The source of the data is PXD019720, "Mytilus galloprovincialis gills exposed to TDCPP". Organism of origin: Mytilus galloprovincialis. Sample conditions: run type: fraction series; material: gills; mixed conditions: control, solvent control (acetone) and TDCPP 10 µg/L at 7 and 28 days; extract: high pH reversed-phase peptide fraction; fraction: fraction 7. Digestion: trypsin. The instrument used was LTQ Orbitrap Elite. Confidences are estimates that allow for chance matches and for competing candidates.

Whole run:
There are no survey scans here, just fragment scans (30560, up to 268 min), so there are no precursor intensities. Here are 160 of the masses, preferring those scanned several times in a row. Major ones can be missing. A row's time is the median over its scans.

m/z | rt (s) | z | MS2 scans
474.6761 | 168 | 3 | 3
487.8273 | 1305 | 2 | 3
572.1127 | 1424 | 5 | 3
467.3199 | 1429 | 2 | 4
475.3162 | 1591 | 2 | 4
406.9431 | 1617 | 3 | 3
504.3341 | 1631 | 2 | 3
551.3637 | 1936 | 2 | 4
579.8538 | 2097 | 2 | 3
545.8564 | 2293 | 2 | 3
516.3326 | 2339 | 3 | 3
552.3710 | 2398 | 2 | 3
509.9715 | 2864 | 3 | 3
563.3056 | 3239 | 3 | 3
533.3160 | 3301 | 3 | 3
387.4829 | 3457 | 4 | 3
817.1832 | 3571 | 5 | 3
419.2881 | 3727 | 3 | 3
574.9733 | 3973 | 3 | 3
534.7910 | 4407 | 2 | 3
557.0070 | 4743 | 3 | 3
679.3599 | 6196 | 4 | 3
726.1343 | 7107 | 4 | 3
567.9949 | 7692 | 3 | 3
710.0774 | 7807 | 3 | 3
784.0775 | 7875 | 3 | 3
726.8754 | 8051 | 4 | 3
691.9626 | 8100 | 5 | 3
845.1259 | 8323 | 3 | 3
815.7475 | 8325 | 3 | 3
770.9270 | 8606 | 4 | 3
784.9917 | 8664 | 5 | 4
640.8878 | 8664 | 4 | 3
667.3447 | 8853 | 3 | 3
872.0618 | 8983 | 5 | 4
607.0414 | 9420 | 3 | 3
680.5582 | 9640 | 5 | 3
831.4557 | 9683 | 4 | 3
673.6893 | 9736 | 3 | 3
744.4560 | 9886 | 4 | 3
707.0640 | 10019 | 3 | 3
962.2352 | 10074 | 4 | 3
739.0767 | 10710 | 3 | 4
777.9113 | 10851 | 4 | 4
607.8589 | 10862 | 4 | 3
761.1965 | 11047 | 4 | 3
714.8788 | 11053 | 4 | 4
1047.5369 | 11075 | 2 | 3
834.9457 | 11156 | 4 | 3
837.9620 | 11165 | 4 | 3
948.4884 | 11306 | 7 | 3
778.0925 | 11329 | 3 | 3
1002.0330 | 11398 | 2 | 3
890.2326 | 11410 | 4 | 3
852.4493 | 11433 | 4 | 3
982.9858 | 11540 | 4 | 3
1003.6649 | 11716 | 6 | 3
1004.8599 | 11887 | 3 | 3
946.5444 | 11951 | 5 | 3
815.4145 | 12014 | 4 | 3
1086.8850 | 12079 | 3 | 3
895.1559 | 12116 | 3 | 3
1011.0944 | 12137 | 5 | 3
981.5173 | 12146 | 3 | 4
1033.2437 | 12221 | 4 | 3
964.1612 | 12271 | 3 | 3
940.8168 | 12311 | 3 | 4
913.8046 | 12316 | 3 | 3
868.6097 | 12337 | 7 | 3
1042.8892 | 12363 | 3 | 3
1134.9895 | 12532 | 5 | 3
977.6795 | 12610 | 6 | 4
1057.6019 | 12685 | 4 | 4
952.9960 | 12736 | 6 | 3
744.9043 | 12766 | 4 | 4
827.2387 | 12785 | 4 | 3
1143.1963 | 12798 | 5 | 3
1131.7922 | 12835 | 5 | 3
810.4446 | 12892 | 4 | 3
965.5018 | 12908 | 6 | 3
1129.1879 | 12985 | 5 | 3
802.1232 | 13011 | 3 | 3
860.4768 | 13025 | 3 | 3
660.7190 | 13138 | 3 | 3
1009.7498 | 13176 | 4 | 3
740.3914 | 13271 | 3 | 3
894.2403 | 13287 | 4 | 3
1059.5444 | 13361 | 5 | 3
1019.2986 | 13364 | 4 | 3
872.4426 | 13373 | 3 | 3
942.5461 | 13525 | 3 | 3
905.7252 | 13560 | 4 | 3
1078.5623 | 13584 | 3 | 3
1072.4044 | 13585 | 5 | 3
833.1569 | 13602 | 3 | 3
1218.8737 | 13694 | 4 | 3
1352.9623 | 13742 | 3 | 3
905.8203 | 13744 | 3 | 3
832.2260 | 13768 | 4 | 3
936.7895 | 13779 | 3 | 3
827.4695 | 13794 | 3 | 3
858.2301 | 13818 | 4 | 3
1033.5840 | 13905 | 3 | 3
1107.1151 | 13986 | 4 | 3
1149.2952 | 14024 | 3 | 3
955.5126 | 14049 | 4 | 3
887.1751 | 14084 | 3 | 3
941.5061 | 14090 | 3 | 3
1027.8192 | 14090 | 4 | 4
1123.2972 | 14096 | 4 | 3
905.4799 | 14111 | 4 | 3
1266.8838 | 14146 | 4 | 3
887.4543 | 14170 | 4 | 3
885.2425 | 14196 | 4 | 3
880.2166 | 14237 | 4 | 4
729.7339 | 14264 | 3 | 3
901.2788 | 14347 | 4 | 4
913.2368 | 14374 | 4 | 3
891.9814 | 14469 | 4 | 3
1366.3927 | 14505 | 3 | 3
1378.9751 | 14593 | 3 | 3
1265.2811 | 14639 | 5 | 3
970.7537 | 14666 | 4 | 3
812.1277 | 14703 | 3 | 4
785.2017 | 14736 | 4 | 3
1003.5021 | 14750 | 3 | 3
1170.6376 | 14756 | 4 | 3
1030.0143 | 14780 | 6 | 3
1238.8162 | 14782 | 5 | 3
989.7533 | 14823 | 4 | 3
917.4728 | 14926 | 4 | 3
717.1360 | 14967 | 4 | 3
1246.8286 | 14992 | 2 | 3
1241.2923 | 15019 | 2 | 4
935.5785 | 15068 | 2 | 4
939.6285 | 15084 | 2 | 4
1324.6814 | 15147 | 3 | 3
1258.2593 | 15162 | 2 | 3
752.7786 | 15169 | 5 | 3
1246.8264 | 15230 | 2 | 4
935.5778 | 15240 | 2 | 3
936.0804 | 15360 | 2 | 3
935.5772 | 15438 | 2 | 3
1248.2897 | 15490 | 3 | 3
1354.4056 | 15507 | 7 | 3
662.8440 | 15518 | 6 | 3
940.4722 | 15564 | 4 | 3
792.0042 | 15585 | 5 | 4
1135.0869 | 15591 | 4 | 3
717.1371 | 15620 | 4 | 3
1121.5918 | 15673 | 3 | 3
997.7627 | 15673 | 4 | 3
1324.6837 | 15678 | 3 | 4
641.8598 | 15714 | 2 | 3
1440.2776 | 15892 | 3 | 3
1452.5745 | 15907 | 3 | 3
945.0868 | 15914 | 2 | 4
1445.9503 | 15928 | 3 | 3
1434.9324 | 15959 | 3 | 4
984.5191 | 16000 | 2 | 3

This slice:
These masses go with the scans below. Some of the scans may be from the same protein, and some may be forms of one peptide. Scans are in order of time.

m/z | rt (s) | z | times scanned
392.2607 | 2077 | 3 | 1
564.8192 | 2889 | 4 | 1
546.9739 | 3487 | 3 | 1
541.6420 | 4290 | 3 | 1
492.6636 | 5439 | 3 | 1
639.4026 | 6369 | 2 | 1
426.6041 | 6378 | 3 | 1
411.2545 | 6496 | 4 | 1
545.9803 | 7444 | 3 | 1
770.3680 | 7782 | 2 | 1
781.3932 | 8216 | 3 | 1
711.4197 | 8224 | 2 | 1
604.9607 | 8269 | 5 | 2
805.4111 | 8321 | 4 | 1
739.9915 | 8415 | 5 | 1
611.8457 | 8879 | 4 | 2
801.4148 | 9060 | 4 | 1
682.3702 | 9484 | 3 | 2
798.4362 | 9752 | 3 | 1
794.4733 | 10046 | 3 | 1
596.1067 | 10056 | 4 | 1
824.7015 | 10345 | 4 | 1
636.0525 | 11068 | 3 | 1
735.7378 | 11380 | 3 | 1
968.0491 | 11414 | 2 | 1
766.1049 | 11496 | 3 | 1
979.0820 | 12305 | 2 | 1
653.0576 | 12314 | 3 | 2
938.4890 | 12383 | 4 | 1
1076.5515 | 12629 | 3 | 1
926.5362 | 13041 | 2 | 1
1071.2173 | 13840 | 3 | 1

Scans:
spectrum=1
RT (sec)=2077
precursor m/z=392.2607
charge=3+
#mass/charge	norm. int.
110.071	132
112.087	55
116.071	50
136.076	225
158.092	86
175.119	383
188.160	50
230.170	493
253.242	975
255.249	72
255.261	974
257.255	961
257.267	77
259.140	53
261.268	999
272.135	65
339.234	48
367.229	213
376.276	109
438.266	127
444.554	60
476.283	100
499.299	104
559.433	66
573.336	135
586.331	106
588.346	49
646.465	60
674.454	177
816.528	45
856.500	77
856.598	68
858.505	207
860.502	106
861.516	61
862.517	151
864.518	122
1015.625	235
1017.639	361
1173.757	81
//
Best candidate: [TMT6plex]-K[TMT6plex]SAAIAR
Assignment confidence: 70%
Source protein: Peptidase M14 domain-containing protein (MGAL_10B047941, A0A8B6GY96), if the peptide is right
What each peak is: {"175.12": "y1 +R", "588.35": "y6", "674.45": "b2 +[TMT6plex]-K[TMT6plex]S", "816.53": "b4 +AA", "158.09": "y1-NH3", "559.43": "a1", "646.47": "a2", "112.09": "immonium R-NH3", "230.17": "intact tag"}

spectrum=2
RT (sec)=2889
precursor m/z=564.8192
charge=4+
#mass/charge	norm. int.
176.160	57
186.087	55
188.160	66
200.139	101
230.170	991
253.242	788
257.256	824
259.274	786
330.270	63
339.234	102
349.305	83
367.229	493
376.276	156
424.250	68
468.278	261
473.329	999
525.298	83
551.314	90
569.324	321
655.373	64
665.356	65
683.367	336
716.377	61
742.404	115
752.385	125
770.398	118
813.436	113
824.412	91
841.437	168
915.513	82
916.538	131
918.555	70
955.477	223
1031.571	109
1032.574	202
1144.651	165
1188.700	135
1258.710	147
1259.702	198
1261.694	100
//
Best candidate: [TMT6plex]-HTTNSANLDENK[TMT6plex]PK[TMT6plex]
Assignment confidence: 99%
Source protein: Mitochondria-eating protein (MGAL_10B062351, A0A8B6E8G2)
What each peak is: {"376.28": "y1 +K[TMT6plex]", "473.33": "y2 +P", "1188.70": "y6", "525.30": "y10 3+", "367.23": "b1 +[TMT6plex]-H", "468.28": "b2 +T", "569.32": "b3 +T", "683.37": "b4 +N", "770.40": "b5 +S", "841.44": "b6 +A", "955.48": "b7 +N", "551.31": "b3-H2O", "665.36": "b4-H2O", "752.39": "b5-H2O", "824.41": "b6-NH3", "339.23": "a1", "655.37": "a4", "742.40": "a5", "813.44": "a6", "186.09": "internal AN", "716.38": "internal DENK[TMT6plex]", "230.17": "intact tag"}

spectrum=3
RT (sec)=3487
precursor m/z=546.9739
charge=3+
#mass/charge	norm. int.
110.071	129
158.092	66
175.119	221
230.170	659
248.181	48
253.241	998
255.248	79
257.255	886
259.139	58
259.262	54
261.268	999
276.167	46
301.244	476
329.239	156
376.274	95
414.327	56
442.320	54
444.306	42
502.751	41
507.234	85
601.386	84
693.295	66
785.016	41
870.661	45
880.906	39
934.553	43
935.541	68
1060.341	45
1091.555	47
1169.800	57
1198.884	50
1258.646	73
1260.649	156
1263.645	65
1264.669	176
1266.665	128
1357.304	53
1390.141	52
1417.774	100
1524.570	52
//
Best candidate: [TMT6plex]-VLM[Oxidation]K[TMT6plex]GEAC[Carbamidomethyl]TR
Assignment confidence: 95%
Source protein: Mitochondria-eating protein (MGAL_10B062351, A0A8B6E8G2)
What each peak is: {"175.12": "y1 +R", "276.17": "y2 +T", "507.23": "y4 +AC[Carbamidomethyl]", "693.30": "y6 +GE", "329.24": "b1 +[TMT6plex]-V", "442.32": "b2 +L", "158.09": "y1-NH3", "259.14": "y2-NH3", "301.24": "a1", "414.33": "a2", "230.17": "intact tag"}

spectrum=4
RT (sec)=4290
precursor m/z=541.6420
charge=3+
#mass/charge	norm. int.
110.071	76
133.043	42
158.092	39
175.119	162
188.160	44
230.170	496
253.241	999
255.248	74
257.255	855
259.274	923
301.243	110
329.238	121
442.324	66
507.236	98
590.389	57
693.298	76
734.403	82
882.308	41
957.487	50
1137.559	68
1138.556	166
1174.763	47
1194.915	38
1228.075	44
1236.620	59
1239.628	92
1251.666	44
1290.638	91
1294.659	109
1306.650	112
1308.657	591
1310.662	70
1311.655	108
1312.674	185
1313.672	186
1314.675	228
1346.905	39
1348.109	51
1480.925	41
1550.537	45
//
Relative to scan 3, the neutral mass is about 16.00 Da lighter. Shared peaks include scan 3's b1, b2, y1, y4 and y6.
Best candidate: [TMT6plex]-VLMK[TMT6plex]GEAC[Carbamidomethyl]TR
Assignment confidence: 85%
Source protein: Mitochondria-eating protein (MGAL_10B062351, A0A8B6E8G2)
What each peak is: {"175.12": "y1 +R", "507.24": "y4 +AC[Carbamidomethyl]T", "693.30": "y6 +GE", "329.24": "b1 +[TMT6plex]-V", "442.32": "b2 +L", "158.09": "y1-NH3", "301.24": "a1", "133.04": "immonium C(cam)", "230.17": "intact tag"}

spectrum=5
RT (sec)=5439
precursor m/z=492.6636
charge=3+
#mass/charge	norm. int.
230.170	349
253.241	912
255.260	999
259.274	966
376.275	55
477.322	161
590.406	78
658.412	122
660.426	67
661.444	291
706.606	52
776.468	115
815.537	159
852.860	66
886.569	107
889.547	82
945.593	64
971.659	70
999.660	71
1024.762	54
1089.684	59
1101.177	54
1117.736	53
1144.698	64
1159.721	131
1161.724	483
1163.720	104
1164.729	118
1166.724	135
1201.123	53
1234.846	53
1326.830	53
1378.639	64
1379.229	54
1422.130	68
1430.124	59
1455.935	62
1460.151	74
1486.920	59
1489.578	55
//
Best candidate: [TMT6plex]-K[TMT6plex]LDALTK[TMT6plex]
Assignment confidence: 99%
Source protein: Trifunctional enzyme subunit alpha, mitochondrial (MGAL_10B033388, A0A8B6CMG1)
What each peak is: {"376.28": "y1 +K[TMT6plex]", "477.32": "y2 +T", "590.41": "y3 +L", "661.44": "y4 +A", "776.47": "y5 +D", "889.55": "y6 +L", "815.54": "b3 +[TMT6plex]-K[TMT6plex]LD", "886.57": "b4 +A", "999.66": "b5 +L", "971.66": "a5", "230.17": "intact tag"}

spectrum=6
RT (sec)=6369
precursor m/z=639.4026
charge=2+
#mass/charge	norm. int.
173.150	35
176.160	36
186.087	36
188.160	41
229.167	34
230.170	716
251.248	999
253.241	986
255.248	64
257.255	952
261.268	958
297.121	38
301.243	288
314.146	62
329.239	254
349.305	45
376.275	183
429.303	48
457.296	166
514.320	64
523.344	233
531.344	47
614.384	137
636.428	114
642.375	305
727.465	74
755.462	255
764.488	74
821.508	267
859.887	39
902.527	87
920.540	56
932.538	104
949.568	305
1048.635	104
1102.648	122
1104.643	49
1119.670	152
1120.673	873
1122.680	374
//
Best candidate: [TMT6plex]-VQGQLFK[TMT6plex]
Assignment confidence: 99%
Source protein: Mitochondria-eating protein (MGAL_10B062351, A0A8B6E8G2)
What each peak is: {"376.28": "y1 +K[TMT6plex]", "523.34": "y2 +F", "636.43": "y3 +L", "764.49": "y4 +Q", "821.51": "y5 +G", "949.57": "y6 +Q", "329.24": "b1 +[TMT6plex]-V", "457.30": "b2 +Q", "514.32": "b3 +G", "642.38": "b4 +Q", "755.46": "b5 +L", "902.53": "b6 +F", "932.54": "y6-NH3", "301.24": "a1", "429.30": "a2", "614.38": "a4", "727.47": "a5", "314.15": "internal QGQ", "230.17": "intact tag"}

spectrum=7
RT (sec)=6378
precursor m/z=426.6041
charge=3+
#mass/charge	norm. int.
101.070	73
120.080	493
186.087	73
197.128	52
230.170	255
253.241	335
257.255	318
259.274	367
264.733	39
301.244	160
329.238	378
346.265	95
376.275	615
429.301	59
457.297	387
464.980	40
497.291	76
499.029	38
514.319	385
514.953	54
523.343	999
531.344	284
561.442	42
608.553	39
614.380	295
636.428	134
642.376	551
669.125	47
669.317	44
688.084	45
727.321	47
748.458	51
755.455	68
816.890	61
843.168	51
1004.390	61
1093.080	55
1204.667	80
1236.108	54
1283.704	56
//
Same neutral mass as scan 6, in a different charge state and at about the same time. Recurring here: that scan's b1, b2, b3, b4, b5, y1, y2 and y3.
Best candidate: [TMT6plex]-VQGQLFK[TMT6plex]
Assignment confidence: 99%
Source protein: Mitochondria-eating protein (MGAL_10B062351, A0A8B6E8G2)
What each peak is: {"376.28": "y1 +K[TMT6plex]", "523.34": "y2 +F", "636.43": "y3 +L", "329.24": "b1 +[TMT6plex]-V", "457.30": "b2 +Q", "514.32": "b3 +G", "642.38": "b4 +Q", "755.46": "b5 +L", "497.29": "b3-NH3", "301.24": "a1", "429.30": "a2", "614.38": "a4", "186.09": "internal QG", "101.07": "immonium Q", "120.08": "immonium F", "230.17": "intact tag"}

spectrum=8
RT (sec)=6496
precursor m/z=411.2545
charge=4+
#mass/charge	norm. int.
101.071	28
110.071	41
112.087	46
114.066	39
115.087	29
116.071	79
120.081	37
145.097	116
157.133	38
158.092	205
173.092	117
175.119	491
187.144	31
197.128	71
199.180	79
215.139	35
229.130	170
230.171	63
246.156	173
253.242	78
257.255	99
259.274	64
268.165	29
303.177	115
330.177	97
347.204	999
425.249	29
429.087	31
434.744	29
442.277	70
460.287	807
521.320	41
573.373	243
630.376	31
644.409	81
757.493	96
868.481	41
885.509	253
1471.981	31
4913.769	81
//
Best candidate: [TMT6plex]-RLRDDIALLTAR
Assignment confidence: 99%
Source protein: Mitochondria-eating protein (MGAL_10B062351, A0A8B6E8G2)
What each peak is: {"175.12": "y1 +R", "246.16": "y2 +A", "347.20": "y3 +T", "460.29": "y4 +L", "573.37": "y5 +L", "644.41": "y6 +A", "757.49": "y7 +I", "885.51": "b5", "158.09": "y1-NH3", "229.13": "y2-NH3", "330.18": "y3-NH3", "442.28": "y4-H2O", "868.48": "b5-NH3", "434.74": "b5-NH3 2+", "145.10": "internal TA-CO", "173.09": "internal TA", "187.14": "internal LT-CO", "197.13": "internal LT-H2O", "215.14": "internal LT", "112.09": "immonium R-NH3", "230.17": "intact tag"}

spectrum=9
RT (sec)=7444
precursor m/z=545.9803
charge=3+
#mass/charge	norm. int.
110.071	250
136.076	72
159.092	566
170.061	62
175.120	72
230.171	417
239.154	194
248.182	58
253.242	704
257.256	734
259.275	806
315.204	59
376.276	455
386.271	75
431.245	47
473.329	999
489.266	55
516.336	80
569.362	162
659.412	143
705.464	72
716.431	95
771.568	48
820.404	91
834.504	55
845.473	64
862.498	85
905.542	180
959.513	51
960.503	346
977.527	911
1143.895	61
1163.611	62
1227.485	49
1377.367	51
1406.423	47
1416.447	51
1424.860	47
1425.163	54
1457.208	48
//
Best candidate: [TMT6plex]-RISFEDWPK[TMT6plex]
Assignment confidence: 99%
Source protein: Prostaglandin-H2 D-isomerase / glutathione transferase (MGAL_10B073518, A0A8B6DIX4)
What each peak is: {"376.28": "y1 +K[TMT6plex]", "473.33": "y2 +P", "659.41": "y3 +W", "386.27": "b1 +[TMT6plex]-R", "862.50": "b5", "977.53": "b6 +D", "489.27": "b6 2+", "1163.61": "b7 +W", "569.36": "b3-NH3", "716.43": "b4-NH3", "845.47": "b5-NH3", "959.51": "b6-H2O", "960.50": "b6-NH3", "834.50": "a5", "159.09": "immonium W", "230.17": "intact tag"}

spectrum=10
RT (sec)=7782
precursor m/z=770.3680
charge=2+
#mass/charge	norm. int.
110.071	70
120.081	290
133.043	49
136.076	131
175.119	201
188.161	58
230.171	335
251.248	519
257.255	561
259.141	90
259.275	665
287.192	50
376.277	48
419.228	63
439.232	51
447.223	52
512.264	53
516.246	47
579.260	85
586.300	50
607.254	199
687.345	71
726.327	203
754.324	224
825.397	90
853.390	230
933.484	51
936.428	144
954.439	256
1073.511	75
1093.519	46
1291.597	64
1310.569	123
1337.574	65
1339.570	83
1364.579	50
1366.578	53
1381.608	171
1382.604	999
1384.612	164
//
Best candidate: [TMT6plex]-GC[Carbamidomethyl]C[Carbamidomethyl]FVTFYTR
Assignment confidence: 99%
Source protein: CUG-BP- and ETR3-like factor (MGAL_10B055590, A0A8B6HN67)
What each peak is: {"175.12": "y1 +R", "439.23": "y3 +YT", "586.30": "y4 +F", "687.35": "y5 +T", "933.48": "y7 +FV", "1093.52": "y8 +C[Carbamidomethyl]", "287.19": "b1 +[TMT6plex]-G", "447.22": "b2 +C[Carbamidomethyl]", "607.25": "b3 +C[Carbamidomethyl]", "754.32": "b4 +F", "853.39": "b5 +V", "954.44": "b6 +T", "259.14": "y2-NH3", "936.43": "b6-H2O", "419.23": "a2", "579.26": "a3", "726.33": "a4", "825.40": "a5", "120.08": "immonium F", "133.04": "immonium C(cam)", "136.08": "immonium Y", "230.17": "intact tag"}

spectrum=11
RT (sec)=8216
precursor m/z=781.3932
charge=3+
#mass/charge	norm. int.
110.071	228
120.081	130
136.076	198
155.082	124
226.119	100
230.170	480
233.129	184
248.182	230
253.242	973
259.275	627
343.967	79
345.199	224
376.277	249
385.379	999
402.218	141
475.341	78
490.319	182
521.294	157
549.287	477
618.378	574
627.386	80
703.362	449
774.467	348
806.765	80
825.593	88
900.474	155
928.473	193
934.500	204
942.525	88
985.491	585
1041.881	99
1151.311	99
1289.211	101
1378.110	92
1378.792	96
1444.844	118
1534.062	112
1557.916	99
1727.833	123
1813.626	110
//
Best candidate: no confident match

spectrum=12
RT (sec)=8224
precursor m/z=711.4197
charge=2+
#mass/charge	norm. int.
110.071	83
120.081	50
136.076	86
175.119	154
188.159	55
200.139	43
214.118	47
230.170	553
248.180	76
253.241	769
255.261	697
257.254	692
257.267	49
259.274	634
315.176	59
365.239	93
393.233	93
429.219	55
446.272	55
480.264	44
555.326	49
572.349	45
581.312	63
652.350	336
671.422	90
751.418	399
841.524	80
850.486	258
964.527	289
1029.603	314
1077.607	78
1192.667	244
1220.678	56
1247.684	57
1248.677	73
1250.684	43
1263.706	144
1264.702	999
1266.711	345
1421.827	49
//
Best candidate: [TMT6plex]-YSTAVVNLIGR
Assignment confidence: 99%
Source protein: NADH dehydrogenase [ubiquinone] 1 alpha subcomplex subunit 9, mitochondrial (MGAL_10B029615, A0A8B6DFM5)
What each peak is: {"175.12": "y1 +R", "572.35": "y5", "671.42": "y6 +V", "841.52": "y8 +AV", "1029.60": "y10 +ST", "393.23": "b1 +[TMT6plex]-Y", "480.26": "b2 +S", "581.31": "b3 +T", "652.35": "b4 +A", "751.42": "b5 +V", "850.49": "b6 +V", "964.53": "b7 +N", "1077.61": "b8 +L", "555.33": "y5-NH3", "365.24": "a1", "1421.83": "precursor", "136.08": "immonium Y", "230.17": "intact tag"}

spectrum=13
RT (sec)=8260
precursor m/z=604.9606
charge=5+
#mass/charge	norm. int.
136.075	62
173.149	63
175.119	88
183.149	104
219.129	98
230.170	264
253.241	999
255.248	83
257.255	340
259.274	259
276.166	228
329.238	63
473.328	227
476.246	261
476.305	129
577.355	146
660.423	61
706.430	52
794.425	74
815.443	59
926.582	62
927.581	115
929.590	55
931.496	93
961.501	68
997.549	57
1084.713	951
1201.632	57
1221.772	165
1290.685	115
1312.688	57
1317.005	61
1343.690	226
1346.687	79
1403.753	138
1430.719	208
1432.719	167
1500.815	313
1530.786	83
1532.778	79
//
Best candidate: [TMT6plex]-K[TMT6plex]IGLVDHIVSPLGDGLK[TMT6plex]DAETR
Assignment confidence: 90%
Source protein: Trifunctional enzyme subunit alpha, mitochondrial (MGAL_10B033388, A0A8B6CMG1)
What each peak is: {"175.12": "y1 +R", "276.17": "y2 +T", "476.25": "y4 +AE", "1290.69": "y10", "1403.75": "y11 +L", "1500.82": "y12 +P", "794.43": "y13 2+ +S", "1084.71": "b6", "1221.77": "b7 +H", "931.50": "y6-NH3", "230.17": "intact tag"}

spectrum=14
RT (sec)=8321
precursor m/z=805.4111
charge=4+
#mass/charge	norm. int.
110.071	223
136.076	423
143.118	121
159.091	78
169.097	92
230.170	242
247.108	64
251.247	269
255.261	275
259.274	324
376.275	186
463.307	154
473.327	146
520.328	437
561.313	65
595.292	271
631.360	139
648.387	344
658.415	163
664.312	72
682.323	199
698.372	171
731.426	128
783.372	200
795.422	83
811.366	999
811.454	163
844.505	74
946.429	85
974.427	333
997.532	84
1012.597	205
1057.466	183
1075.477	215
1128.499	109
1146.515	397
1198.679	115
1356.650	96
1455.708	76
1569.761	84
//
Best candidate: [TMT6plex]-SYDSEYTAPLVNHHIWPALM[Oxidation]QGSK[TMT6plex]
Assignment confidence: 99%
Source protein: Mitochondria-eating protein (MGAL_10B062351, A0A8B6E8G2)
What each peak is: {"376.28": "y1 +K[TMT6plex]", "463.31": "y2 +S", "520.33": "y3 +G", "648.39": "y4 +Q", "795.42": "y5 +M[Oxidation]", "595.29": "b3 +[TMT6plex]-SYD", "682.32": "b4 +S", "811.37": "b5 +E", "974.43": "b6 +Y", "1075.48": "b7 +T", "1146.52": "b8 +A", "1356.65": "b10 +PL", "1455.71": "b11 +V", "1569.76": "b12 +N", "631.36": "y4-NH3", "731.43": "y5-CH4SO", "844.51": "y6-CH4SO", "1012.60": "y8-CH4SO", "1198.68": "y9-CH4SO", "664.31": "b4-H2O", "1057.47": "b7-H2O", "1128.50": "b8-H2O", "783.37": "a5", "946.43": "a6", "169.10": "internal AP", "561.31": "internal PLVNH", "698.37": "internal PLVNHH", "110.07": "immonium H", "136.08": "immonium Y", "159.09": "immonium W", "230.17": "intact tag"}

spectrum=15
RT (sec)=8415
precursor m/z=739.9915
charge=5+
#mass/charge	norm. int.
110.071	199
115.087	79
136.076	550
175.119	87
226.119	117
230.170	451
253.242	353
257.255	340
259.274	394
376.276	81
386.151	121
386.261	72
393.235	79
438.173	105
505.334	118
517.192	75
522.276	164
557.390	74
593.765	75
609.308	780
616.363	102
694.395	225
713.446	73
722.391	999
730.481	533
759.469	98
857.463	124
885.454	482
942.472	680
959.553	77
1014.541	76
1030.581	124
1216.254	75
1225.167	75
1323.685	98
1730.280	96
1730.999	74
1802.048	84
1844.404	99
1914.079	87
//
Best candidate: [TMT6plex]-YESLYGPQFK[TMT6plex]PC[Carbamidomethyl]QMLLDHANDPTK[TMT6plex]R
Assignment confidence: 90%
Source protein: Trifunctional enzyme subunit alpha, mitochondrial (MGAL_10B033388, A0A8B6CMG1)
What each peak is: {"175.12": "y1 +R", "730.48": "y4 +PTK[TMT6plex]", "959.55": "y6 +ND", "1030.58": "y7 +A", "393.24": "b1 +[TMT6plex]-Y", "522.28": "b2 +E", "609.31": "b3 +S", "722.39": "b4 +L", "885.45": "b5 +Y", "942.47": "b6 +G", "713.45": "y4-NH3", "694.40": "a4", "857.46": "a5", "226.12": "internal PQ", "386.15": "internal PC[Carbamidomethyl]Q", "438.17": "internal DHAN", "505.33": "internal FK[TMT6plex]", "517.19": "internal PC[Carbamidomethyl]QM", "110.07": "immonium H", "136.08": "immonium Y", "230.17": "intact tag"}

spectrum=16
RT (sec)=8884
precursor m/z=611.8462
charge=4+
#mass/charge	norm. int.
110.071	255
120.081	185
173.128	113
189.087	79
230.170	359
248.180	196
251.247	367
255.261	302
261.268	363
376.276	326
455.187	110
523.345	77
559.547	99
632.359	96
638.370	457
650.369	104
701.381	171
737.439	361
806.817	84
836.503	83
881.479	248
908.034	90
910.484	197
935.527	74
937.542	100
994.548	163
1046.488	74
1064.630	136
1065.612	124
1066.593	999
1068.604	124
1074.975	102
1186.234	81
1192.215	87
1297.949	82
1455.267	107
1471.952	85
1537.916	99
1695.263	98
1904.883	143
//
Best candidate: [TMT6plex]-LGTSIADISPWHTVVFDK[TMT6plex]
Assignment confidence: 90%
Source protein: Putative C1q domain containing protein MgC1q21 (MgC1q21, F0V458)
What each peak is: {"376.28": "y1 +K[TMT6plex]", "638.37": "y3 +FD", "737.44": "y4 +V", "836.50": "y5 +V", "937.54": "y6 +T", "701.38": "y17 3+", "110.07": "immonium H", "120.08": "immonium F", "230.17": "intact tag"}

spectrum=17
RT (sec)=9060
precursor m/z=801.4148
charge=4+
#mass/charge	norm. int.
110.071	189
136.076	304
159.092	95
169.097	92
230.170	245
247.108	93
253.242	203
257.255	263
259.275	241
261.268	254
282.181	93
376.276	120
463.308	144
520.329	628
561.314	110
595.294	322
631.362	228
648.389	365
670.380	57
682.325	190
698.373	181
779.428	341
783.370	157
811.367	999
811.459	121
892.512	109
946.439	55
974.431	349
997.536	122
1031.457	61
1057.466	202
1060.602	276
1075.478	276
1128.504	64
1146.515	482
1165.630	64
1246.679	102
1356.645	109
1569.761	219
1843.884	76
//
Compared with scan 14, this peptide measures about 15.99 Da lighter. Recurring here: that scan's b7, b8, b10, b12, y1, y2, y3 and y4. Moved by the same mass: scan 14's y5 to 779.43.
Best candidate: [TMT6plex]-SYDSEYTAPLVNHHIWPALMQGSK[TMT6plex]
Assignment confidence: 99%
Source protein: Mitochondria-eating protein (MGAL_10B062351, A0A8B6E8G2)
What each peak is: {"376.28": "y1 +K[TMT6plex]", "463.31": "y2 +S", "520.33": "y3 +G", "648.39": "y4 +Q", "779.43": "y5 +M", "892.51": "y6 +L", "1060.60": "y8 +PA", "1246.68": "y9 +W", "595.29": "b3 +[TMT6plex]-SYD", "682.33": "b4 +S", "811.37": "b5 +E", "974.43": "b6 +Y", "1075.48": "b7 +T", "1146.52": "b8 +A", "1356.65": "b10 +PL", "1569.76": "b12 +VN", "1843.88": "b14 +HH", "631.36": "y4-NH3", "1057.47": "b7-H2O", "1128.50": "b8-H2O", "783.37": "a5", "946.44": "a6", "169.10": "internal AP", "282.18": "internal APL", "561.31": "internal PLVNH", "698.37": "internal PLVNHH", "110.07": "immonium H", "136.08": "immonium Y", "159.09": "immonium W", "230.17": "intact tag"}

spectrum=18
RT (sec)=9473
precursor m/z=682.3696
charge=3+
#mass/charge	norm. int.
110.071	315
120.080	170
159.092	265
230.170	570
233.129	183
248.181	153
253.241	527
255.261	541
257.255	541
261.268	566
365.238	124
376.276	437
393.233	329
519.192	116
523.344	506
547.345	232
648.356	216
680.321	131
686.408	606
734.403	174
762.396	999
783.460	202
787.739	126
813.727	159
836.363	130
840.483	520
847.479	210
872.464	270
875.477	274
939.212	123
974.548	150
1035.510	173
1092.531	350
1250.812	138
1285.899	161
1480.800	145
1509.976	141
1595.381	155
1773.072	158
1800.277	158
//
Best candidate: [TMT6plex]-YPTGNIC[Carbamidomethyl]GIGPYFK[TMT6plex]
Assignment confidence: 99%
Source protein: NADH dehydrogenase [ubiquinone] 1 alpha subcomplex subunit 9, mitochondrial (MGAL_10B029615, A0A8B6DFM5)
What each peak is: {"376.28": "y1 +K[TMT6plex]", "523.34": "y2 +F", "686.41": "y3 +Y", "783.46": "y4 +P", "840.48": "y5 +G", "393.23": "b1 +[TMT6plex]-Y", "648.36": "b4 +PTG", "762.40": "b5 +N", "875.48": "b6 +I", "1035.51": "b7 +C[Carbamidomethyl]", "1092.53": "b8 +G", "365.24": "a1", "734.40": "a5", "120.08": "immonium F", "230.17": "intact tag"}

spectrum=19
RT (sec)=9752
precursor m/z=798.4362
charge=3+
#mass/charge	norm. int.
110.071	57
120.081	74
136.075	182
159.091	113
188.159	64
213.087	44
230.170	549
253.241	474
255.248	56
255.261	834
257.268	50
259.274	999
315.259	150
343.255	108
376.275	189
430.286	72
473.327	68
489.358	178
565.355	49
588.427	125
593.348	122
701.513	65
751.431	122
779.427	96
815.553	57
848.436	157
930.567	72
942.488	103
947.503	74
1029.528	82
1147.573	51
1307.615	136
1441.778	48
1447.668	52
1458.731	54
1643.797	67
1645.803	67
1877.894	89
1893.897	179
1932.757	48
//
Best candidate: [TMT6plex]-ISYWYSYDRDNLVLK[TMT6plex]
Assignment confidence: 99%
Source protein: Cysteine dioxygenase (MGAL_10B022145, A0A8B6HPZ2)
What each peak is: {"376.28": "y1 +K[TMT6plex]", "489.36": "y2 +L", "588.43": "y3 +V", "701.51": "y4 +L", "815.55": "y5 +N", "343.26": "b1 +[TMT6plex]-I", "430.29": "b2 +S", "593.35": "b3 +Y", "779.43": "b4 +W", "942.49": "b5 +Y", "1029.53": "b6 +S", "1307.62": "b8 +YD", "315.26": "a1", "565.36": "a3", "751.43": "a4", "136.08": "immonium Y", "159.09": "immonium W", "230.17": "intact tag"}

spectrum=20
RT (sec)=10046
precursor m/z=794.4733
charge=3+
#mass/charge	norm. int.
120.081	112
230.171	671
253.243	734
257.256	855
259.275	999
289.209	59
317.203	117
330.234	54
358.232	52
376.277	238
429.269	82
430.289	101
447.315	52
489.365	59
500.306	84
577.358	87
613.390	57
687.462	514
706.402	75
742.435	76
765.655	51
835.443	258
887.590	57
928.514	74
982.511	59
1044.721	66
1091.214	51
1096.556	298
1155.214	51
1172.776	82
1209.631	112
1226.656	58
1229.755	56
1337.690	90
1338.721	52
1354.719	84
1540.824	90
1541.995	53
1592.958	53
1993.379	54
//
Best candidate: [TMT6plex]-SIFEEFNIQK[TMT6plex]PTIK[TMT6plex]
Assignment confidence: 99%
Source protein: RNA helicase (MGAL_10B046676, A0A8B6EDS8)
What each peak is: {"376.28": "y1 +K[TMT6plex]", "489.37": "y2 +I", "687.46": "y4 +PT", "1044.72": "y5 +K[TMT6plex]", "1172.78": "y6 +Q", "317.20": "b1 +[TMT6plex]-S", "430.29": "b2 +I", "577.36": "b3 +F", "706.40": "b4 +E", "835.44": "b5 +E", "982.51": "b6 +F", "1096.56": "b7 +N", "1209.63": "b8 +I", "1337.69": "b9 +Q", "289.21": "a1", "120.08": "immonium F", "230.17": "intact tag"}

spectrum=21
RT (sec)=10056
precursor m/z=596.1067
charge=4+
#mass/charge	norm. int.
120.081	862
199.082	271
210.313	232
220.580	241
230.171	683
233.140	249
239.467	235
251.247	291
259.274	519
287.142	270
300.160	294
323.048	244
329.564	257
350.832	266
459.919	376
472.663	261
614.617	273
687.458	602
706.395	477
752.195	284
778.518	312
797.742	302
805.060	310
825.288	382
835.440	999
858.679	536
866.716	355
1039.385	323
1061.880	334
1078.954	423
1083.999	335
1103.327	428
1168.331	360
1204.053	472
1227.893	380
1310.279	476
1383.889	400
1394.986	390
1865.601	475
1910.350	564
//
The same neutral mass as scan 20, at another charge and at about the same time. Recurring here: scan 20's b4, b5 and y4.
Best candidate: [TMT6plex]-SIFEEFNIQK[TMT6plex]PTIK[TMT6plex]
Assignment confidence: 60%
Source protein: RNA helicase (MGAL_10B046676, A0A8B6EDS8), if the peptide is right
What each peak is: {"687.46": "y4", "706.40": "b4", "835.44": "b5 +E", "120.08": "immonium F", "230.17": "intact tag"}

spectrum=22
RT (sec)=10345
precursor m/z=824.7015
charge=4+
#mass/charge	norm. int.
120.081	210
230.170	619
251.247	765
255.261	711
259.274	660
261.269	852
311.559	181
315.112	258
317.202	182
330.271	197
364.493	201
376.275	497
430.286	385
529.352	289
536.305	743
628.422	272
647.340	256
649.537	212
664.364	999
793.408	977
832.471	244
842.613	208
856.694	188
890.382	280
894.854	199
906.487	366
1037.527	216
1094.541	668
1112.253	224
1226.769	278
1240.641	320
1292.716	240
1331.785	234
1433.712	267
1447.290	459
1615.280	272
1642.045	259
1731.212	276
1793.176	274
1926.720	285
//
Best candidate: [TMT6plex]-SIVVASGK[TMT6plex]PGC[Carbamidomethyl]FIAGADIGMLEQC[Carbamidomethyl]K[TMT6plex]
Assignment confidence: 90%
Source protein: Trifunctional enzyme subunit alpha, mitochondrial (MGAL_10B033388, A0A8B6CMG1)
What each peak is: {"376.28": "y1 +K[TMT6plex]", "536.31": "y2 +C[Carbamidomethyl]", "664.36": "y3 +Q", "793.41": "y4 +E", "906.49": "y5 +L", "1037.53": "y6 +M", "1094.54": "y7 +G", "317.20": "b1 +[TMT6plex]-S", "430.29": "b2 +I", "529.35": "b3 +V", "628.42": "b4 +V", "647.34": "y3-NH3", "315.11": "internal PGC[Carbamidomethyl]", "120.08": "immonium F", "230.17": "intact tag"}

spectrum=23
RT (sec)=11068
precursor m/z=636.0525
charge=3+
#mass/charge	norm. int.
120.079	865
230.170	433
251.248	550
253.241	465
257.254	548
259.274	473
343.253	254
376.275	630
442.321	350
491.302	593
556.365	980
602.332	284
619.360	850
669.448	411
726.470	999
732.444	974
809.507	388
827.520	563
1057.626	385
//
Best candidate: [TMT6plex]-LVNIGTFTVLQDK[TMT6plex]
Assignment confidence: 99%
Source protein: Mitochondria-eating protein (MGAL_10B062351, A0A8B6E8G2)
What each peak is: {"376.28": "y1 +K[TMT6plex]", "491.30": "y2 +D", "619.36": "y3 +Q", "732.44": "y4 +L", "343.25": "b1 +[TMT6plex]-L", "442.32": "b2 +V", "556.37": "b3 +N", "669.45": "b4 +I", "726.47": "b5 +G", "827.52": "b6 +T", "602.33": "y3-NH3", "809.51": "b6-H2O", "1057.63": "b8-H2O", "120.08": "immonium F", "230.17": "intact tag"}

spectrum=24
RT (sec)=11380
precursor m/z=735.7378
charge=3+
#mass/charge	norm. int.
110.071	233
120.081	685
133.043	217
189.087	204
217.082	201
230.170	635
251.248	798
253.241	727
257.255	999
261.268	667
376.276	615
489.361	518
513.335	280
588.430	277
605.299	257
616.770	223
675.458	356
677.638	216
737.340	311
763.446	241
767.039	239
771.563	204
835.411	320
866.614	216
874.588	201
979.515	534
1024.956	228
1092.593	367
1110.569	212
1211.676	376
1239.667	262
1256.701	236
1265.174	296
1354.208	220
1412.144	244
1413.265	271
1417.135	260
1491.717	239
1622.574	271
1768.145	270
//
Best candidate: SELPGRPLELFMC[Carbamidomethyl]SVLK[TMT6plex]
Assignment confidence: 99%
Source protein: small monomeric GTPase (MGAL_10B067211, A0A8B6CI86)
What each peak is: {"376.28": "y1 +K[TMT6plex]", "489.36": "y2 +L", "588.43": "y3 +V", "675.46": "y4 +S", "217.08": "b2 +SE", "979.52": "b9", "1092.59": "b10 +L", "1239.67": "b11 +F", "189.09": "a2", "1211.68": "a11", "120.08": "immonium F", "133.04": "immonium C(cam)", "230.17": "intact tag"}

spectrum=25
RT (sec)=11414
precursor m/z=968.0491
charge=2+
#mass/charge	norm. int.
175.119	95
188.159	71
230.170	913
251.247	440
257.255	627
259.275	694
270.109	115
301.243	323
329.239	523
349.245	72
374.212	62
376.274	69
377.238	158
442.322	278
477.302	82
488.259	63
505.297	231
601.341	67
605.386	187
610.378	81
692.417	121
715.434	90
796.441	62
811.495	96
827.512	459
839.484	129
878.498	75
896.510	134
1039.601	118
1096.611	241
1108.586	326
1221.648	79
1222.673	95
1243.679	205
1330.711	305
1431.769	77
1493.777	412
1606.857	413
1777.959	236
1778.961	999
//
Best candidate: [TMT6plex]-VIYSFGPDIILNQAR
Assignment confidence: 99%
Source protein: Trifunctional enzyme subunit alpha, mitochondrial (MGAL_10B033388, A0A8B6CMG1)
What each peak is: {"175.12": "y1 +R", "374.21": "y3 +QA", "488.26": "y4 +N", "601.34": "y5 +L", "827.51": "y7 +II", "1096.61": "y10 +GPD", "1243.68": "y11 +F", "1330.71": "y12 +S", "1493.78": "y13 +Y", "1606.86": "y14 +I", "329.24": "b1 +[TMT6plex]-V", "442.32": "b2 +I", "605.39": "b3 +Y", "692.42": "b4 +S", "839.48": "b5 +F", "896.51": "b6 +G", "1108.59": "b8 +PD", "878.50": "b6-H2O", "301.24": "a1", "811.50": "a5", "270.11": "internal GPD", "230.17": "intact tag"}
Probably mixed in: [TMT6plex]-FQPIYYVADSFK[TMT6plex], 2+, precursor 968.53. Ions: y1 376.27, b2 505.30, y3 610.38, b4 715.43, y5 796.44, y10 1431.77

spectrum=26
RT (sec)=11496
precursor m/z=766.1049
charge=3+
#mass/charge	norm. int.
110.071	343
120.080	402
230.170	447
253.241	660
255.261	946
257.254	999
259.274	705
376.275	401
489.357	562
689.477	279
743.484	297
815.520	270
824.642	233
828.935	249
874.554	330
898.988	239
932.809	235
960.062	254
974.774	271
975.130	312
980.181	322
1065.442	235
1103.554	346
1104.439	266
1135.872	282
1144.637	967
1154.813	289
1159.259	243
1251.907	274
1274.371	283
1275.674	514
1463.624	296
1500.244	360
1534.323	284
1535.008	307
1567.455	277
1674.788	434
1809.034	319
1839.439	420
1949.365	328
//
Best candidate: [TMT6plex]-LLSVTAESGGMFGGASIIK[TMT6plex]
Assignment confidence: 90%
Source protein: Mitochondria-eating protein (MGAL_10B062351, A0A8B6E8G2)
What each peak is: {"376.28": "y1 +K[TMT6plex]", "489.36": "y2 +I", "689.48": "y4 +SI", "874.55": "y7 +GGA", "743.48": "b5", "1144.64": "b10", "1275.67": "b11 +M", "120.08": "immonium F", "230.17": "intact tag"}

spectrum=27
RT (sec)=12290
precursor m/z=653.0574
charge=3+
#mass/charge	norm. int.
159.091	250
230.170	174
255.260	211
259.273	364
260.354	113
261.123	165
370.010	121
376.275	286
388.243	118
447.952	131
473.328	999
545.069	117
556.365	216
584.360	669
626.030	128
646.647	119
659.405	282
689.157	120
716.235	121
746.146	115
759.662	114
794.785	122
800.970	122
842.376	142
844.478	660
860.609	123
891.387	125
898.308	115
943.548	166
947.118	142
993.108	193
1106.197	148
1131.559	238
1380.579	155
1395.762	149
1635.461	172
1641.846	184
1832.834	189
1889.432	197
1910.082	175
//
Best candidate: [TMT6plex]-SPGIPYVLEIWPK[TMT6plex]
Assignment confidence: 99%
Source protein: Cysteine dioxygenase (MGAL_10B022145, A0A8B6HPZ2)
What each peak is: {"376.28": "y1 +K[TMT6plex]", "473.33": "y2 +P", "659.41": "y3 +W", "584.36": "b4", "844.48": "b6 +PY", "943.55": "b7 +V", "556.37": "a4", "159.09": "immonium W", "230.17": "intact tag"}

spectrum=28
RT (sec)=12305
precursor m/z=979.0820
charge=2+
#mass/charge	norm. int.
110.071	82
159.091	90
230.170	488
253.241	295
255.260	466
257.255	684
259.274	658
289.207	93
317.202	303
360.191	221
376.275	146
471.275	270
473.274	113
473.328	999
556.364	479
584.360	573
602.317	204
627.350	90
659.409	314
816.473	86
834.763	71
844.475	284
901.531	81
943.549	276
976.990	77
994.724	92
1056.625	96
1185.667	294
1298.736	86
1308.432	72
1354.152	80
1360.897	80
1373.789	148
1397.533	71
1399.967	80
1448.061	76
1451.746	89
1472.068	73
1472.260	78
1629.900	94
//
The same neutral mass as scan 27, at another charge and at about the same time. The peaks in common include scan 27's b4, b6, b7, y1, y2 and y3.
Best candidate: [TMT6plex]-SPGIPYVLEIWPK[TMT6plex]
Assignment confidence: 99%
Source protein: Cysteine dioxygenase (MGAL_10B022145, A0A8B6HPZ2)
What each peak is: {"376.28": "y1 +K[TMT6plex]", "473.33": "y2 +P", "659.41": "y3 +W", "901.53": "y5 +EI", "1373.79": "y9", "317.20": "b1 +[TMT6plex]-S", "471.28": "b3 +PG", "584.36": "b4 +I", "844.48": "b6 +PY", "943.55": "b7 +V", "1056.63": "b8 +L", "1185.67": "b9 +E", "289.21": "a1", "556.36": "a4", "360.19": "internal PYV", "473.27": "internal IPYV", "602.32": "internal PYVLE", "627.35": "internal PGIPYV", "159.09": "immonium W", "230.17": "intact tag"}

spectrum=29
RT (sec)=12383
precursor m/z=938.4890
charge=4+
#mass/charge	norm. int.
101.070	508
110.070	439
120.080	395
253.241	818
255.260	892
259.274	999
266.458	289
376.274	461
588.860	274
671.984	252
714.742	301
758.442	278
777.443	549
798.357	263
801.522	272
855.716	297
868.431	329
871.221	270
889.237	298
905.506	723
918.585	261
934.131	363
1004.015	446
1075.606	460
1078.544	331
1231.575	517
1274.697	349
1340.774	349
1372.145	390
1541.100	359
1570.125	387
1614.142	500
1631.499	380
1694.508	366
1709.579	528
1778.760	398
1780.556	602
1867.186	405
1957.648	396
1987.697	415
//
Best candidate: [TMT6plex]-GYGFVDFESHQAAEVAVQALQAQGIQAQMAK[TMT6plex]
Assignment confidence: 90%
Source protein: RRM domain-containing protein (MGAL_10B046523, A0A8B6ELI7)
What each peak is: {"376.27": "y1 +K[TMT6plex]", "777.44": "y5", "905.51": "y6 +Q", "1075.61": "y8 +GI", "1274.70": "y10 +AQ", "868.43": "b6", "1231.58": "b9 +FES", "101.07": "immonium Q", "110.07": "immonium H", "120.08": "immonium F"}

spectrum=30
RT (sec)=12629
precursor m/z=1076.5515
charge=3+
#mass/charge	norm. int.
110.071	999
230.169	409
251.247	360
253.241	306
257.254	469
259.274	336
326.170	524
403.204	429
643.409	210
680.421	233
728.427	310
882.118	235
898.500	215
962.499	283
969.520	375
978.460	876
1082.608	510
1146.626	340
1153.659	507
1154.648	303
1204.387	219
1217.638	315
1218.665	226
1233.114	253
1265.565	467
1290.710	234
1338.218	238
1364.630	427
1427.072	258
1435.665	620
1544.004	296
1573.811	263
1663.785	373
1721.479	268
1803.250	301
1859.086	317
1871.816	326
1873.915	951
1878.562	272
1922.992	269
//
Best candidate: [TMT6plex]-LAWQM[Oxidation]SALAHPLDIAVATDAELFDNNR
Assignment confidence: 90%
Source protein: Mitochondria-eating protein (MGAL_10B062351, A0A8B6E8G2)
What each peak is: {"403.20": "y3 +NNR", "978.46": "y8", "1265.57": "y11 +ATD", "1364.63": "y12 +V", "1435.67": "y13 +A", "1663.79": "y15 +DI", "1873.92": "y17 +PL", "728.43": "b4", "962.50": "b6 +M[Oxidation]S", "1146.63": "b8 +AL", "1217.64": "b9 +A", "898.50": "b6-CH4SO", "1082.61": "b8-CH4SO", "1153.66": "b9-CH4SO", "1290.71": "b10-CH4SO", "326.17": "internal PLD", "110.07": "immonium H", "230.17": "intact tag"}

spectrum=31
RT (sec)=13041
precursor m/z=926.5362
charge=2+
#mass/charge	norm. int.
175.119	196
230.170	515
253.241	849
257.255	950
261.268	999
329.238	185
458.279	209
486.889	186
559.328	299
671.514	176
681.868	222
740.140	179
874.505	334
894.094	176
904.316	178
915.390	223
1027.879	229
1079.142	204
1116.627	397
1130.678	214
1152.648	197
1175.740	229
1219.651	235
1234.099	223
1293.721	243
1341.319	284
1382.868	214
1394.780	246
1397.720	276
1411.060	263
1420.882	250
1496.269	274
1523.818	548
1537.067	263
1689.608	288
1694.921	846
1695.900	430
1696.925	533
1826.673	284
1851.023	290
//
Best candidate: [TMT6plex]-VETTTLIEFITTVR
Assignment confidence: 90%
Source protein: Mitochondria-eating protein (MGAL_10B062351, A0A8B6E8G2)
What each peak is: {"175.12": "y1 +R", "1293.72": "y11", "1394.78": "y12 +T", "1523.82": "y13 +E", "329.24": "b1 +[TMT6plex]-V", "458.28": "b2 +E", "559.33": "b3 +T", "874.51": "b6 +TTL", "1116.63": "b8 +IE", "230.17": "intact tag"}

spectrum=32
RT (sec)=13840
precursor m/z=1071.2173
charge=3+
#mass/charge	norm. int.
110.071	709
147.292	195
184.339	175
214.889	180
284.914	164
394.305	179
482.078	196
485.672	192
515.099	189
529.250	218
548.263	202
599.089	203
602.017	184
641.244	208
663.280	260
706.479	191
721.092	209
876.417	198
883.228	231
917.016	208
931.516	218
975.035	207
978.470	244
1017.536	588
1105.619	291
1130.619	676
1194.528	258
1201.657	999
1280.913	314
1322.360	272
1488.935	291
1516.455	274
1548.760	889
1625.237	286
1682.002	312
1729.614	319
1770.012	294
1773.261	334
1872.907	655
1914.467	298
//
Against scan 30, this peptide measures about 16.00 Da lighter. Recurring here: that scan's y8. Shifted by that mass: that scan's b8 to 1130.62, b9 to 1201.66.
Best candidate: [TMT6plex]-LAWQMSALAHPLDIAVATDAELFDNNR
Assignment confidence: 60%
Source protein: Mitochondria-eating protein (MGAL_10B062351, A0A8B6E8G2), if the peptide is right
What each peak is: {"978.47": "y8", "1194.53": "y10 +TD", "1548.76": "y14", "1017.54": "b7", "1130.62": "b8 +L", "1201.66": "b9 +A", "110.07": "immonium H"}

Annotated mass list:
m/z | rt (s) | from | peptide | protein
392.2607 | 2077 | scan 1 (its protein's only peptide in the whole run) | [TMT6plex]-K[TMT6plex]SAAIAR (uncertain) | Peptidase M14 domain-containing protein (A0A8B6GY96), if the peptide is right (rests on one peptide)
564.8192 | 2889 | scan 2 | [TMT6plex]-HTTNSANLDENK[TMT6plex]PK[TMT6plex] | Mitochondria-eating protein (A0A8B6E8G2)
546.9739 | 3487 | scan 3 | [TMT6plex]-VLM[Oxidation]K[TMT6plex]GEAC[Carbamidomethyl]TR | Mitochondria-eating protein (A0A8B6E8G2)
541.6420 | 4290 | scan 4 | [TMT6plex]-VLMK[TMT6plex]GEAC[Carbamidomethyl]TR | Mitochondria-eating protein (A0A8B6E8G2)
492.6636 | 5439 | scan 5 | [TMT6plex]-K[TMT6plex]LDALTK[TMT6plex] | Trifunctional enzyme subunit alpha, mitochondrial (A0A8B6CMG1)
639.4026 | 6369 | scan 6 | [TMT6plex]-VQGQLFK[TMT6plex] | Mitochondria-eating protein (A0A8B6E8G2)
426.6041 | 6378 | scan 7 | [TMT6plex]-VQGQLFK[TMT6plex] | Mitochondria-eating protein (A0A8B6E8G2)
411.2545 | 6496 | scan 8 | [TMT6plex]-RLRDDIALLTAR | Mitochondria-eating protein (A0A8B6E8G2)
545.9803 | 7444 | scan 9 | [TMT6plex]-RISFEDWPK[TMT6plex] | Prostaglandin-H2 D-isomerase / glutathione transferase (A0A8B6DIX4)
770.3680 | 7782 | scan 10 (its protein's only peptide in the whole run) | [TMT6plex]-GC[Carbamidomethyl]C[Carbamidomethyl]FVTFYTR | CUG-BP- and ETR3-like factor (A0A8B6HN67) (rests on one peptide)
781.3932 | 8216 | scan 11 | unlabelled | -
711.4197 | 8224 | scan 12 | [TMT6plex]-YSTAVVNLIGR | NADH dehydrogenase [ubiquinone] 1 alpha subcomplex subunit 9, mitochondrial (A0A8B6DFM5)
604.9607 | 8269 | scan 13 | [TMT6plex]-K[TMT6plex]IGLVDHIVSPLGDGLK[TMT6plex]DAETR | Trifunctional enzyme subunit alpha, mitochondrial (A0A8B6CMG1)
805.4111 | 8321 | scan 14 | [TMT6plex]-SYDSEYTAPLVNHHIWPALM[Oxidation]QGSK[TMT6plex] | Mitochondria-eating protein (A0A8B6E8G2)
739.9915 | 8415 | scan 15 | [TMT6plex]-YESLYGPQFK[TMT6plex]PC[Carbamidomethyl]QMLLDHANDPTK[TMT6plex]R | Trifunctional enzyme subunit alpha, mitochondrial (A0A8B6CMG1)
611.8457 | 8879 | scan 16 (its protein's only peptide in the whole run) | [TMT6plex]-LGTSIADISPWHTVVFDK[TMT6plex] | MgC1q21 (rests on one peptide)
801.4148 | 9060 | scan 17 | [TMT6plex]-SYDSEYTAPLVNHHIWPALMQGSK[TMT6plex] | Mitochondria-eating protein (A0A8B6E8G2)
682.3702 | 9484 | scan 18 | [TMT6plex]-YPTGNIC[Carbamidomethyl]GIGPYFK[TMT6plex] | NADH dehydrogenase [ubiquinone] 1 alpha subcomplex subunit 9, mitochondrial (A0A8B6DFM5)
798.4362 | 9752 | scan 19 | [TMT6plex]-ISYWYSYDRDNLVLK[TMT6plex] | Cysteine dioxygenase (A0A8B6HPZ2)
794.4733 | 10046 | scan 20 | [TMT6plex]-SIFEEFNIQK[TMT6plex]PTIK[TMT6plex] | RNA helicase (A0A8B6EDS8)
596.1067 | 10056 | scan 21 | [TMT6plex]-SIFEEFNIQK[TMT6plex]PTIK[TMT6plex] (uncertain) | RNA helicase (A0A8B6EDS8), if the peptide is right
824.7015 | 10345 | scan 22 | [TMT6plex]-SIVVASGK[TMT6plex]PGC[Carbamidomethyl]FIAGADIGMLEQC[Carbamidomethyl]K[TMT6plex] | Trifunctional enzyme subunit alpha, mitochondrial (A0A8B6CMG1)
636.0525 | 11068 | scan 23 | [TMT6plex]-LVNIGTFTVLQDK[TMT6plex] | Mitochondria-eating protein (A0A8B6E8G2)
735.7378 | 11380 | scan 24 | SELPGRPLELFMC[Carbamidomethyl]SVLK[TMT6plex] | small monomeric GTPase (A0A8B6CI86)
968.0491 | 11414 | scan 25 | [TMT6plex]-VIYSFGPDIILNQAR | Trifunctional enzyme subunit alpha, mitochondrial (A0A8B6CMG1)
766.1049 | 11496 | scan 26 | [TMT6plex]-LLSVTAESGGMFGGASIIK[TMT6plex] | Mitochondria-eating protein (A0A8B6E8G2)
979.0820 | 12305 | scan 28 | [TMT6plex]-SPGIPYVLEIWPK[TMT6plex] | Cysteine dioxygenase (A0A8B6HPZ2)
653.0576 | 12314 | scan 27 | [TMT6plex]-SPGIPYVLEIWPK[TMT6plex] | Cysteine dioxygenase (A0A8B6HPZ2)
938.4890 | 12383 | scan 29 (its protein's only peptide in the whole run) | [TMT6plex]-GYGFVDFESHQAAEVAVQALQAQGIQAQMAK[TMT6plex] | RRM domain-containing protein (A0A8B6ELI7) (rests on one peptide)
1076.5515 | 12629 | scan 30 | [TMT6plex]-LAWQM[Oxidation]SALAHPLDIAVATDAELFDNNR | Mitochondria-eating protein (A0A8B6E8G2)
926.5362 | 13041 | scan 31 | [TMT6plex]-VETTTLIEFITTVR | Mitochondria-eating protein (A0A8B6E8G2)
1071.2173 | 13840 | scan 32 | [TMT6plex]-LAWQMSALAHPLDIAVATDAELFDNNR (uncertain) | Mitochondria-eating protein (A0A8B6E8G2), if the peptide is right

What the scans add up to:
- Scans 2, 3, 4, 6, 7, 8, 14, 17, 23, 26, 30 and 31: 9 peptides of Mitochondria-eating protein (MGAL_10B062351, A0A8B6E8G2). These scans cover residues 8-20, 50-75, 202-213, 444-470, 474-507, 521-534 and 678-691 of its 809 residues. Scan 32 may belong here too.
- Scans 5, 13, 15, 22 and 25: 5 peptides of Trifunctional enzyme subunit alpha, mitochondrial (MGAL_10B033388, A0A8B6CMG1). These scans cover residues 86-110, 213-234, 272-286, 571-577 and 736-760 of its 764 residues.
- Scans 12 and 18: 2 peptides of NADH dehydrogenase [ubiquinone] 1 alpha subcomplex subunit 9, mitochondrial (MGAL_10B029615, A0A8B6DFM5). These scans cover residues 120-130 and 294-307 of its 347 residues.
- Scans 19, 27 and 28: 2 peptides of Cysteine dioxygenase (MGAL_10B022145, A0A8B6HPZ2). These scans cover residues 100-114 and 291-303 of its 429 residues.